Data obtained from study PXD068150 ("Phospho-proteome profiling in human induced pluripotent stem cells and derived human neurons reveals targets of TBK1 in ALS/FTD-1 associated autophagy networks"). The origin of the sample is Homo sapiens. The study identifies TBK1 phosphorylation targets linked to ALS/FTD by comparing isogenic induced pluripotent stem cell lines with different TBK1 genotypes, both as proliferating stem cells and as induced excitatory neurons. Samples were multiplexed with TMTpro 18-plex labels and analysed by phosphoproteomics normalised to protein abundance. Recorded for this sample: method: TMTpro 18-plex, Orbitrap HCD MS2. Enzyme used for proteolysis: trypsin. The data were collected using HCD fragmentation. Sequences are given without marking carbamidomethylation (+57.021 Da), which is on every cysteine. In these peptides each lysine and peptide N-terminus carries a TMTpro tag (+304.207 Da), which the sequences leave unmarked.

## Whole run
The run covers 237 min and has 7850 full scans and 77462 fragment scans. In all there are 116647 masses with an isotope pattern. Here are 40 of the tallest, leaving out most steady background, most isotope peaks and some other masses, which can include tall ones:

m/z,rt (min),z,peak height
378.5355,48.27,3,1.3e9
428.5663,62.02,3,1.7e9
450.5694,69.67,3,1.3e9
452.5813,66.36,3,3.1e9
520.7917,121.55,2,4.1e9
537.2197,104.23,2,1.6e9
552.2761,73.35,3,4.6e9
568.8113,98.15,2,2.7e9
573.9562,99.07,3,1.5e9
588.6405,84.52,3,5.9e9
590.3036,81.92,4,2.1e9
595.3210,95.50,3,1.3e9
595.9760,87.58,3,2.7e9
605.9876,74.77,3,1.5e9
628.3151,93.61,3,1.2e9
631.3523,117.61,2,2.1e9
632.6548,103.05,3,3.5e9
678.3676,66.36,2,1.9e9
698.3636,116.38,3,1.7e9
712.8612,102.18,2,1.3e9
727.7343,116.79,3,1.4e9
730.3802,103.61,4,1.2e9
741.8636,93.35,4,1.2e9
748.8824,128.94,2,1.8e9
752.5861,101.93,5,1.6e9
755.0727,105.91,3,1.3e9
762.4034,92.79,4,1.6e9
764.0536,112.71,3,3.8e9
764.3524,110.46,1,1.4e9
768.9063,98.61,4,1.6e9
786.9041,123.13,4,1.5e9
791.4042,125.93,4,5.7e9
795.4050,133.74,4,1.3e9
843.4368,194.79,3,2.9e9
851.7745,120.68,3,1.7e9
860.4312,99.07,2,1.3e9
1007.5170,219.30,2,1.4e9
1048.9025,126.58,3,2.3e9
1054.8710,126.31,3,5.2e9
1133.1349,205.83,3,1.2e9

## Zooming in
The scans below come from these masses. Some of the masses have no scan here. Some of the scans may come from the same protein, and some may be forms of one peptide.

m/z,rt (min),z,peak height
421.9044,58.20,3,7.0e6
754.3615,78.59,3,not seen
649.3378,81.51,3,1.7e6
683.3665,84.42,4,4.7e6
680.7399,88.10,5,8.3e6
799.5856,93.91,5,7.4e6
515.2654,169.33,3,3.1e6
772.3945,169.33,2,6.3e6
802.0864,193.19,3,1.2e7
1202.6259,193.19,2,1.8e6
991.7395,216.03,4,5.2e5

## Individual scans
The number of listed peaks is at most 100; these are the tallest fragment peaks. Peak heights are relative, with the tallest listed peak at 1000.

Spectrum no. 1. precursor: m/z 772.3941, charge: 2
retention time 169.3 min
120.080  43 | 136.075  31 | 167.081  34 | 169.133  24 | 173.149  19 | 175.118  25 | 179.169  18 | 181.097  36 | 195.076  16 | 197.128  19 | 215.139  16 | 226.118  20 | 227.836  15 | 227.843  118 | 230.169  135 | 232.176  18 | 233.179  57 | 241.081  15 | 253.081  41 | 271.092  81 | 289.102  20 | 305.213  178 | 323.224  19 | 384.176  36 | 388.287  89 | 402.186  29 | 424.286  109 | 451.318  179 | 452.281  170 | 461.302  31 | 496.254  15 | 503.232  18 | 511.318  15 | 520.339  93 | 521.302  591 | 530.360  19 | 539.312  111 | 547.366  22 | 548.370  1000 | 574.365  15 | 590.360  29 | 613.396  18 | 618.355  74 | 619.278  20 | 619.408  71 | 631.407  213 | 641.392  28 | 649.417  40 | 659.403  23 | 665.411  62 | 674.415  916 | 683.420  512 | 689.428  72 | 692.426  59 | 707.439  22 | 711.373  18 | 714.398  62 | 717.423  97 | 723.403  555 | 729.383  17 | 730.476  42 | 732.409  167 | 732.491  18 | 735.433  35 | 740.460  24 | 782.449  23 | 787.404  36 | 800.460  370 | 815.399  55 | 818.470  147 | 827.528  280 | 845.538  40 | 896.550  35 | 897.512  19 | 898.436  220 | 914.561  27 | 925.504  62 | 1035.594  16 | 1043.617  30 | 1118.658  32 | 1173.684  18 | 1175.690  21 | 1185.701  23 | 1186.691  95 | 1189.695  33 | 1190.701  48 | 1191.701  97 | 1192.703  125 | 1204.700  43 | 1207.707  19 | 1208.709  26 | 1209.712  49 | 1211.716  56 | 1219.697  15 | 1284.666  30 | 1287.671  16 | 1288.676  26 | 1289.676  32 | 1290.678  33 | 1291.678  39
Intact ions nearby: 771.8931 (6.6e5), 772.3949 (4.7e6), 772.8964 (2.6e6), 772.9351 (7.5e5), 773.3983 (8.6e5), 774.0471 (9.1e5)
Peaks accounted for: 451.318 (y1 +K) | 548.370 (y2 +P) | 729.383 (y3 +T(ph)) | 925.504 (y5 +PV) | 452.281 (b1 +F) | 619.278 (b2 +S(ph)) | 815.399 (b4 +PV) | 530.360 (y2-H2O) | 631.407 (y3-H3PO4) | 711.373 (y3-H2O) | 730.476 (y4-H3PO4) | 827.528 (y5-H3PO4) | 521.302 (b2-H3PO4) | 618.355 (b3-H3PO4) | 717.423 (b4-H3PO4) | 898.436 (b5-H3PO4) | 424.286 (a1) | 787.404 (a4) | 723.403 (precursor-H3PO4^2) | 169.133 (internal PV-CO) | 197.128 (internal PV) | 120.080 (immonium F) | 305.213 (tag ion)
What it could be:
#1 FS(ph)PVT(ph)PK	high, 99%
Protein: Zyxin (ZYX, Q15942)

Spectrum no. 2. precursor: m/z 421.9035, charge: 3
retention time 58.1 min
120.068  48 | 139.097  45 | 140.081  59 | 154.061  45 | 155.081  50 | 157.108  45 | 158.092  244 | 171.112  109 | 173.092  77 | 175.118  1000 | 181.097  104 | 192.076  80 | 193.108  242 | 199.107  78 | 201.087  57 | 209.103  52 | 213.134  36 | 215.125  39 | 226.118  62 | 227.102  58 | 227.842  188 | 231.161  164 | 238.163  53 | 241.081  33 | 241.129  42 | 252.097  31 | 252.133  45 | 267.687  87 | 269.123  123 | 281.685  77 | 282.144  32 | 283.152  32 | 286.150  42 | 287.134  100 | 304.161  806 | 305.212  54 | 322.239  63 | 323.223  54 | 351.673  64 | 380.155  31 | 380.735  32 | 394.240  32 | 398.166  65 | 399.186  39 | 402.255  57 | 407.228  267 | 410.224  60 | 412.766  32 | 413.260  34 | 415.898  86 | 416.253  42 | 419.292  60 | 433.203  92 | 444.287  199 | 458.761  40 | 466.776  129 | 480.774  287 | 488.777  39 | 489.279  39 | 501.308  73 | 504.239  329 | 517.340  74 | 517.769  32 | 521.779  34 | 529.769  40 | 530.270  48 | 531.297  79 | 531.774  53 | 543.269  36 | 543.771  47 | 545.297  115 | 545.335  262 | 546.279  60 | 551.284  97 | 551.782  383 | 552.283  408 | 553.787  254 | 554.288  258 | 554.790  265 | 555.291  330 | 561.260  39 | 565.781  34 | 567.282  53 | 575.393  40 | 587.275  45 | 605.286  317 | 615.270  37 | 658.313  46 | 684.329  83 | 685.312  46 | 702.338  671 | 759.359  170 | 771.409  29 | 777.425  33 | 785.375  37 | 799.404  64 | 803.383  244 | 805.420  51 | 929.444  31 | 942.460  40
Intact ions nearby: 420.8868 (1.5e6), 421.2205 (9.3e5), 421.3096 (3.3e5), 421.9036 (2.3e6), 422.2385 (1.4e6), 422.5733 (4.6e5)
Peaks accounted for: 175.118 (y1 +R) | 304.161 (y2 +E) | 433.203 (y3 +E) | 504.239 (y4 +A) | 605.286 (y5 +T) | 702.338 (y6 +P) | 351.673 (y6^2) | 803.383 (y7 +T) | 231.161 (b1^2 +R) | 281.685 (b2^2 +T) | 380.735 (b4^2 +PT) | 416.253 (b5^2 +A) | 480.774 (b6^2 +E) | 545.297 (b7^2 +E) | 157.108 (y1-H2O) | 158.092 (y1-NH3) | 286.150 (y2-H2O) | 287.134 (y2-NH3) | 587.275 (y5-H2O) | 684.329 (y6-H2O) | 685.312 (y6-NH3) | 785.375 (y7-H2O) | 545.335 (b2-NH3) | 415.898 (precursor-H2O^3) | 155.081 (internal TA-H2O) | 171.112 (internal TP-CO) | 173.092 (internal TA) | 181.097 (internal TP-H2O) | 199.107 (internal TP) | 201.087 (internal AE) | 399.186 (internal PTAE) | 305.212 (tag ion)
What it could be:
#1 RTPTAEER	high, 99%
Protein: Alpha-ketoglutarate-dependent dioxygenase FTO (FTO, Q9C0B1)

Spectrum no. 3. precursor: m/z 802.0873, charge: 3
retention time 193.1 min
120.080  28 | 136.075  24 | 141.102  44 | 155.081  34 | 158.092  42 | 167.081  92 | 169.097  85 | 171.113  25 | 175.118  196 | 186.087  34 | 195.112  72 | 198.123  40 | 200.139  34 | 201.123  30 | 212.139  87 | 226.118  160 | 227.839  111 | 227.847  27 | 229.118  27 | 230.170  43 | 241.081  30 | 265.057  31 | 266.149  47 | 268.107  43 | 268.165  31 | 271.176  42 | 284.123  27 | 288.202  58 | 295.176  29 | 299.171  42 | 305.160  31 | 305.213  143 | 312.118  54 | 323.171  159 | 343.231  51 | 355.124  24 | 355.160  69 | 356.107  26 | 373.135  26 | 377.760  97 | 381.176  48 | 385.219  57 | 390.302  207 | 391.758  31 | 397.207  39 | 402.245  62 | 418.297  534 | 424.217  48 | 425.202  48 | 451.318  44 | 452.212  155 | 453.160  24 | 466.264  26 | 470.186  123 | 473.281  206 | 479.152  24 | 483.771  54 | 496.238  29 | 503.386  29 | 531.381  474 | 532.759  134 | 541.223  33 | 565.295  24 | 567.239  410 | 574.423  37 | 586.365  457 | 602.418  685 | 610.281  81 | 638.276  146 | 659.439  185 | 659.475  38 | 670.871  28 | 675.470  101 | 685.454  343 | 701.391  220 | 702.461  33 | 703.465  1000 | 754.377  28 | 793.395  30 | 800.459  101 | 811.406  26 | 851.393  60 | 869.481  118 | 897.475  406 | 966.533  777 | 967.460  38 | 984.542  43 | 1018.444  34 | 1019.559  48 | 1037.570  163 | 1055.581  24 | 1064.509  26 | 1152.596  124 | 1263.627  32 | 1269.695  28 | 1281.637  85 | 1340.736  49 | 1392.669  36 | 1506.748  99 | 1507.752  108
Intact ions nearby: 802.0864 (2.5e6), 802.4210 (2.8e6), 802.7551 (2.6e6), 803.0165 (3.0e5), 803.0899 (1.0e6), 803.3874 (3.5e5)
Peaks accounted for: 175.118 (y1 +R) | 288.202 (y2 +I) | 402.245 (y3 +N) | 473.281 (y4 +A) | 586.365 (y5 +I) | 701.391 (y6 +D) | 800.459 (y7 +V) | 967.460 (y8 +S(ph)) | 1064.509 (y9 +P) | 532.759 (y9^2) | 851.393 (y15^2) | 418.297 (b1 +I) | 531.381 (b2 +L) | 602.418 (b3 +A) | 703.465 (b4 +T) | 1269.695 (b9) | 1340.736 (b10 +A) | 158.092 (y1-NH3) | 271.176 (y2-NH3) | 385.219 (y3-NH3) | 869.481 (y8-H3PO4) | 966.533 (y9-H3PO4) | 483.771 (y9-H3PO4^2) | 1037.570 (y10-H3PO4) | 1152.596 (y11-H3PO4) | 1281.637 (y12-H3PO4) | 1506.748 (y14-H3PO4) | 685.454 (b4-H2O) | 390.302 (a1) | 503.386 (a2) | 574.423 (a3) | 675.470 (a4) | 141.102 (internal AP-CO) | 169.097 (internal AP) | 186.087 (internal AN) | 195.112 (internal PP) | 198.123 (internal PQ-CO) | 201.123 (internal DI-CO) | 226.118 (internal PQ) | 229.118 (internal DI) | 265.057 (internal PS(ph)) | 284.123 (internal DAP) | 299.171 (internal IAN) | 323.171 (internal PPQ) | 355.124 (internal QED-H2O) | 355.160 (internal PQE) | 373.135 (internal QED) | 424.217 (internal TPPQ) | 452.212 (internal PPQE) | 470.186 (internal PQED) | 479.152 (internal PS(ph)VD) | 541.223 (internal PQEDA) | 567.239 (internal PPQED) | 638.276 (internal PPQEDA) | 305.213 (tag ion) | 1507.752 (y14-H3PO4+i)
What it could be:
#1 ILATPPQEDAPS(ph)VDIANIR	high, 99%
Protein: Transketolase (TKT, P29401)

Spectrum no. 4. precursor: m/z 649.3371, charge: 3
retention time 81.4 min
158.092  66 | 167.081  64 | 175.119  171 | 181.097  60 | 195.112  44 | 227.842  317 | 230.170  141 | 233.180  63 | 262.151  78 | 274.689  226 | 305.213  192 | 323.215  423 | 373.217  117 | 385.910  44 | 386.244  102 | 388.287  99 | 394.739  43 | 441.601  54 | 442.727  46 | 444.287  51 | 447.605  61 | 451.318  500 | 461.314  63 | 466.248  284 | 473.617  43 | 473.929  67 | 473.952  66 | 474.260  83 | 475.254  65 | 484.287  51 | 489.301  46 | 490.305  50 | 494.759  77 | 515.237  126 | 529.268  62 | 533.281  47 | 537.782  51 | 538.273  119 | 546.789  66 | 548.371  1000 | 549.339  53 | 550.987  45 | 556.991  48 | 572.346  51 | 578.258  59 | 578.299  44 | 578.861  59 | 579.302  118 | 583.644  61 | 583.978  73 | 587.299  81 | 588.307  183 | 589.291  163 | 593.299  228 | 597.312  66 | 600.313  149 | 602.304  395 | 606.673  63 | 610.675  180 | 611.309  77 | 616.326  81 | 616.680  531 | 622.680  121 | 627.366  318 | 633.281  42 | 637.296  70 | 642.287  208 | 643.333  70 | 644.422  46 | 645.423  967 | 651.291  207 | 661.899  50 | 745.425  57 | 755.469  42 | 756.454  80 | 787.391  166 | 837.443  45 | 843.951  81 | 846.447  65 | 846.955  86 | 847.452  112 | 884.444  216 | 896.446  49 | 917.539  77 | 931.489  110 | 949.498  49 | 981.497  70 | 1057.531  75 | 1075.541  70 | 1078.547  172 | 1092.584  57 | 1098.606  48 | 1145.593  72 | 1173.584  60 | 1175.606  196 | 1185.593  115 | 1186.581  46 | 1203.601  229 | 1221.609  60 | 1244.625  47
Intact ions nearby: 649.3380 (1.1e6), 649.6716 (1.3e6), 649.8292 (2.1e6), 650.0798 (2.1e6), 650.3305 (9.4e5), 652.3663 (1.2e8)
Peaks accounted for: 451.318 (y1 +K) | 548.371 (y2 +P) | 274.689 (y2^2) | 645.423 (y3 +P) | 323.215 (y3^2) | 917.539 (y6 +GSQ) | 461.314 (b1 +R) | 515.237 (b6^2) | 651.291 (b9^2 +GSQ) | 755.469 (y4-H2O) | 756.454 (y4-NH3) | 572.346 (b2-NH3) | 745.425 (b4-H3PO4) | 373.217 (b4-H3PO4^2) | 931.489 (b6-H3PO4) | 466.248 (b6-H3PO4^2) | 494.759 (b7-H3PO4^2) | 1075.541 (b8-H3PO4) | 538.273 (b8-H3PO4^2) | 578.258 (b8-H2O^2) | 1203.601 (b9-H3PO4) | 602.304 (b9-H3PO4^2) | 642.287 (b9-H2O^2) | 616.680 (precursor-H3PO4^3) | 643.333 (precursor-H2O^3) | 195.112 (internal PP) | 305.213 (tag ion)
What it could be:
#1 RQSS(ph)ADGSQPPK	medium, 75%
#2 RQS(ph)SADGSQPPK	very low, 25%
The fragments leave the site open.
Protein: Retinoblastoma-binding protein 5 (RBBP5, Q15291)

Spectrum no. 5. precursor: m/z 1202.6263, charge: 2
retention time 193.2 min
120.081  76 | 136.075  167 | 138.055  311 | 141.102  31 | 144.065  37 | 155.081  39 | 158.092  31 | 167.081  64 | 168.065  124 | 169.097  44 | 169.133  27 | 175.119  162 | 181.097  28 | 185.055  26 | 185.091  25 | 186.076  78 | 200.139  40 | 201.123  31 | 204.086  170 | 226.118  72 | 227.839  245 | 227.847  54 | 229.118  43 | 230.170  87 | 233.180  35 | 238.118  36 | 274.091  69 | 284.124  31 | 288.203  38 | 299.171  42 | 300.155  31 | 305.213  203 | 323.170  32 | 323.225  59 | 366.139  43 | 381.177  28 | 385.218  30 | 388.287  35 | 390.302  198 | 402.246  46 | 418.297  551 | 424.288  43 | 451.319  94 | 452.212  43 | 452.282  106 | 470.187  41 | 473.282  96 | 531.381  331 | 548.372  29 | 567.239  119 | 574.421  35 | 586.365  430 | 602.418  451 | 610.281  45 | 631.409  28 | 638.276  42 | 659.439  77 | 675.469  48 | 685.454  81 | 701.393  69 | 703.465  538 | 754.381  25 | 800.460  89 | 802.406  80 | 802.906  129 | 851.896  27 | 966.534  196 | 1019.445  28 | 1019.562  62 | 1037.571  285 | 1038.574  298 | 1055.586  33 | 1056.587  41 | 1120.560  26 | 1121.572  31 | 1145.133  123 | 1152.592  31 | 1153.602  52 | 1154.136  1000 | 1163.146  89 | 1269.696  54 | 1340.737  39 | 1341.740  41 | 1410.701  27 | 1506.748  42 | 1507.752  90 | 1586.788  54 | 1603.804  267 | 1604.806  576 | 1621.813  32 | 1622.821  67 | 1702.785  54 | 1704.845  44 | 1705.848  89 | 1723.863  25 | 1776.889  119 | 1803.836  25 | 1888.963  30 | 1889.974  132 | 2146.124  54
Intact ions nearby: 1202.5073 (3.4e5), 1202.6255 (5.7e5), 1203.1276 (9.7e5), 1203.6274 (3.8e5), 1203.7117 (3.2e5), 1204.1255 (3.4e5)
Same neutral mass as scan 3, at another charge and at about the same time. Recurring here: scan 3's b10, y1, y2, y3, y4, y5, y6 and y7.
Peaks accounted for: 175.119 (y1 +R) | 288.203 (y2 +I) | 402.246 (y3 +N) | 473.282 (y4 +A) | 586.365 (y5 +I) | 701.393 (y6 +D) | 800.460 (y7 +V) | 418.297 (b1 +I) | 531.381 (b2 +L) | 602.418 (b3 +A) | 703.465 (b4 +T) | 1269.696 (b9) | 1340.737 (b10 +A) | 158.092 (y1-NH3) | 385.218 (y3-NH3) | 966.534 (y9-H3PO4) | 1037.571 (y10-H3PO4) | 1152.592 (y11-H3PO4) | 1506.748 (y14-H3PO4) | 1603.804 (y15-H3PO4) | 802.406 (y15-H3PO4^2) | 1704.845 (y16-H3PO4) | 1888.963 (y18-H3PO4) | 685.454 (b4-H2O) | 1586.788 (b12-H2O) | 390.302 (a1) | 574.421 (a3) | 675.469 (a4) | 141.102 (internal AP-CO) | 169.097 (internal AP) | 201.123 (internal DI-CO) | 226.118 (internal PQ) | 229.118 (internal DI) | 284.124 (internal DAP) | 299.171 (internal IAN) | 300.155 (internal DIA) | 323.170 (internal PPQ) | 452.212 (internal PPQE) | 470.187 (internal PQED) | 567.239 (internal PPQED) | 638.276 (internal PPQEDA) | 305.213 (tag ion) | 802.906 (y15-H3PO4^2+i) | 1038.574 (y10-H3PO4+i) | 1341.740 (b10+i) | 1705.848 (y16-H3PO4+i)
What it could be:
#1 ILATPPQEDAPS(ph)VDIANIR	high, 99%
Protein: Transketolase (TKT, P29401)

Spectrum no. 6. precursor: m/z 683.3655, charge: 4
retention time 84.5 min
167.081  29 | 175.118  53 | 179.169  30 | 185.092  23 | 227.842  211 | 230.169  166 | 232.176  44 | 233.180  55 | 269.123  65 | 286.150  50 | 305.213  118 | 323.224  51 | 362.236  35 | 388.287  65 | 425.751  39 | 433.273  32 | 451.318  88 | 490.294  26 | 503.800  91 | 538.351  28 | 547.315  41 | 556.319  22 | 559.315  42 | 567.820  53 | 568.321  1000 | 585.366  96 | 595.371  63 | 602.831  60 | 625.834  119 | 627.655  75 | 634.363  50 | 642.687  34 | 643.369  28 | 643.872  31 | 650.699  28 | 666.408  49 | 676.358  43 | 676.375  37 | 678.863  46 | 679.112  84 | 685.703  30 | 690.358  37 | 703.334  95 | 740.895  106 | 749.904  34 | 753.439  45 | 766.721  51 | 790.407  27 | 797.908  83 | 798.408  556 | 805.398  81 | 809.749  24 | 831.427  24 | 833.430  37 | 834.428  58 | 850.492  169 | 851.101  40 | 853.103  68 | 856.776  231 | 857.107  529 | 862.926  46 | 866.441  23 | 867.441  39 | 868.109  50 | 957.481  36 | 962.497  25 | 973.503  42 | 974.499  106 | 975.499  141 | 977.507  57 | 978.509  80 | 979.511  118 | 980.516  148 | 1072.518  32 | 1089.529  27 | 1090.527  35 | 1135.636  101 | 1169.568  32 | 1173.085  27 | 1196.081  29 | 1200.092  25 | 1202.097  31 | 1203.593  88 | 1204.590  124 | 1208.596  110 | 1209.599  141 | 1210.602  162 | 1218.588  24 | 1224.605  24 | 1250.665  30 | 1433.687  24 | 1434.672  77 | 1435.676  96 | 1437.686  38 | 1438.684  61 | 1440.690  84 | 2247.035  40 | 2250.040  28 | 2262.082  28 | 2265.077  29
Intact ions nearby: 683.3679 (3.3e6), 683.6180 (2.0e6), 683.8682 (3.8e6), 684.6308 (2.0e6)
Peaks accounted for: 451.318 (y1 +K) | 538.351 (y2 +S) | 595.371 (y3 +G) | 666.408 (y4 +A) | 753.439 (y5 +S) | 850.492 (y6 +P) | 425.751 (y6^2) | 503.800 (y7^2 +R) | 1135.636 (y8 +E) | 568.321 (y8^2) | 1250.665 (y9 +N(deam)) | 625.834 (y9^2) | 690.358 (y10^2 +E) | 642.687 (y12^3 +NK) | 685.703 (y13^3 +E) | 790.407 (y17^3) | 362.236 (b1 +G) | 433.273 (b2 +A) | 490.294 (b3 +G) | 547.315 (b4 +G) | 676.358 (b5 +E) | 805.398 (b6 +E) | 676.375 (b8^2 +NK) | 740.895 (b9^2 +E) | 798.408 (b10^2 +N(deam)) | 862.926 (b11^2 +E) | 627.655 (b12^3 +R) | 559.315 (y8-H2O^2) | 678.863 (precursor-H2O^4) | 679.112 (precursor-NH3^4) | 167.081 (internal PS-H2O) | 185.092 (internal PS) | 286.150 (internal ER) | 305.213 (tag ion)
What it could be:
#1 GAGGEENKEN(deam)ERPSAGSK	high, 99%
Protein: Signal recognition particle subunit SRP68 (SRP68, Q9UHB9)

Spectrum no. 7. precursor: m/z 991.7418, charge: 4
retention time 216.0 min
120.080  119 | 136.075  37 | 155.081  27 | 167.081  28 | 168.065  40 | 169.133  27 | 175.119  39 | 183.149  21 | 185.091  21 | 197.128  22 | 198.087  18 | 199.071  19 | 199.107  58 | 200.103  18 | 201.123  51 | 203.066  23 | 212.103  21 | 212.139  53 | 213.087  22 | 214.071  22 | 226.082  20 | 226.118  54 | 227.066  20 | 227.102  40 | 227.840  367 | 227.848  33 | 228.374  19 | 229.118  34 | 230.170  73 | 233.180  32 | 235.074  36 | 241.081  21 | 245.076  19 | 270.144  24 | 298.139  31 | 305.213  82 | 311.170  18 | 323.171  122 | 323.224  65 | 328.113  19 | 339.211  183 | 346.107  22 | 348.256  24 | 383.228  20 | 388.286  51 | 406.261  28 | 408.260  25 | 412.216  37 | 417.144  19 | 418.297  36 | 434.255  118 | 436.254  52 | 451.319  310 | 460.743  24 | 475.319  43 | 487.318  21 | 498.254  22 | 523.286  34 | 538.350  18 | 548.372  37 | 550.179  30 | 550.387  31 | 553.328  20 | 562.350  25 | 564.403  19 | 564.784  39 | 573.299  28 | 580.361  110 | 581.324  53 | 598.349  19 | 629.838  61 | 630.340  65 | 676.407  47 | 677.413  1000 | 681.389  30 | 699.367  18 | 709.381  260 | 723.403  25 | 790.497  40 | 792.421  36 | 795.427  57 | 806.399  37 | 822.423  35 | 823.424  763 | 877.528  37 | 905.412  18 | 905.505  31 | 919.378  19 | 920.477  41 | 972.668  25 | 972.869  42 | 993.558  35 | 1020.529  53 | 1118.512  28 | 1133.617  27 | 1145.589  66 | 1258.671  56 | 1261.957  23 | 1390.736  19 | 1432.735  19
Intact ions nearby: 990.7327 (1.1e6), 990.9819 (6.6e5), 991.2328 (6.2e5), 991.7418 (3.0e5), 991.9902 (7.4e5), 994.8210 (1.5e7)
Peaks accounted for: 451.319 (y1 +K) | 580.361 (y2 +E) | 677.413 (y3 +P) | 339.211 (y3^2) | 790.497 (y4 +L) | 877.528 (y5 +S) | 553.328 (y7^2 +LD) | 434.255 (b1 +E) | 581.324 (b2 +F) | 709.381 (b3 +Q) | 823.424 (b4 +N) | 920.477 (b5 +P) | 1145.589 (b7 +PQ) | 1258.671 (b8 +L) | 1432.735 (b10 +SS) | 562.350 (y2-H2O) | 806.399 (b4-NH3) | 406.261 (a1) | 681.389 (a3) | 795.427 (a4) | 199.107 (internal PE-CO) | 200.103 (internal AQ) | 201.123 (internal LS) | 203.066 (internal DS) | 212.103 (internal NP) | 226.118 (internal PQ) | 227.066 (internal ED-H2O) | 227.102 (internal PE) | 229.118 (internal ID) | 235.074 (internal SM(ox)) | 245.076 (internal ED) | 323.171 (internal PPQ) | 436.254 (internal PPQL) | 523.286 (internal PPQLS) | 120.080 (immonium F) | 305.213 (tag ion)
What it could be:
#1 EFQNPPQLSSLS(ph)IDIGAQSM(ox)AEDLDSLPEK	low, 40%
#2 EFQNPPQLSSLSIDIGAQS(ph)M(ox)AEDLDSLPEK	very low, 35%
#3 EFQNPPQLSS(ph)LSIDIGAQSM(ox)AEDLDSLPEK	very low, 5%
The fragments leave the site open.
Protein: Isoform 2 of Autophagy-related protein 13 (ATG13, O75143-2) (or a close relative)

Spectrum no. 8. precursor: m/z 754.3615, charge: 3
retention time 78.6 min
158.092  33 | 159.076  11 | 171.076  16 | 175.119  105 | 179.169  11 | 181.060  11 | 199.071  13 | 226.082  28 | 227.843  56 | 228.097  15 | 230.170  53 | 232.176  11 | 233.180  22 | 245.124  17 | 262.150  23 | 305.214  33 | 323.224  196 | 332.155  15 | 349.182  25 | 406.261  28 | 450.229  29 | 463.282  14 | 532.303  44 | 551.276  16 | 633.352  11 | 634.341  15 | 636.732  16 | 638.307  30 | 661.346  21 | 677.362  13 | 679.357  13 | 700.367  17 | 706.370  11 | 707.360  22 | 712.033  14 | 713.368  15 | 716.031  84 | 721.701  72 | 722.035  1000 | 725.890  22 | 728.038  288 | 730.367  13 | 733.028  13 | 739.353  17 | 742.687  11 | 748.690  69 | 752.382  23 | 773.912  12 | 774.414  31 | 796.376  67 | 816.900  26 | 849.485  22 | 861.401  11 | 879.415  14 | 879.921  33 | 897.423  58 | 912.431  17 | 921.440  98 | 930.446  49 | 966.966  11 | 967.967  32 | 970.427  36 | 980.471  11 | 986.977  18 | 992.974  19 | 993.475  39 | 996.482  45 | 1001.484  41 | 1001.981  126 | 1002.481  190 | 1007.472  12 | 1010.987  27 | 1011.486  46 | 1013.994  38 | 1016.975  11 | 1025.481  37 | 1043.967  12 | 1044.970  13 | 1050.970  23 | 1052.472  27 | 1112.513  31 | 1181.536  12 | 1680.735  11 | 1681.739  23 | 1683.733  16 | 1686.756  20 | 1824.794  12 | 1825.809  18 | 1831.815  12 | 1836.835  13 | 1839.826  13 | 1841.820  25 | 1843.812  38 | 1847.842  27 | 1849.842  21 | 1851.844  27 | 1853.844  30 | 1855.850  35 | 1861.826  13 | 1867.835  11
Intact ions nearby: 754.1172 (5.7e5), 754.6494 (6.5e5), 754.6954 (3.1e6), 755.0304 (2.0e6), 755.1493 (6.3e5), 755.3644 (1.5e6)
Peaks accounted for: no assignments
What it could be: unknown

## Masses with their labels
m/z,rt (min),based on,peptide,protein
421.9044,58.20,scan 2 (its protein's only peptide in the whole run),RTPTAEER,FTO (rests on one peptide)
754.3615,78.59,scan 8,not assigned,-
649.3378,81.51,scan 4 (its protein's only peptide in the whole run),RQSS(ph)ADGSQPPK (site uncertain),RBBP5 (rests on one peptide)
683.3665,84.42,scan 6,GAGGEENKEN(deam)ERPSAGSK,SRP68
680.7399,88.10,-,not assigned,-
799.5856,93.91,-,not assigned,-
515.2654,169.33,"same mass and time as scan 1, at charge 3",FS(ph)PVT(ph)PK,ZYX
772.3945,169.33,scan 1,FS(ph)PVT(ph)PK,ZYX
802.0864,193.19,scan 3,ILATPPQEDAPS(ph)VDIANIR,TKT
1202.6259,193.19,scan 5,ILATPPQEDAPS(ph)VDIANIR,TKT
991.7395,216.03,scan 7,EFQNPPQLSSLS(ph)IDIGAQSM(ox)AEDLDSLPEK (site uncertain),ATG13 (or a close relative)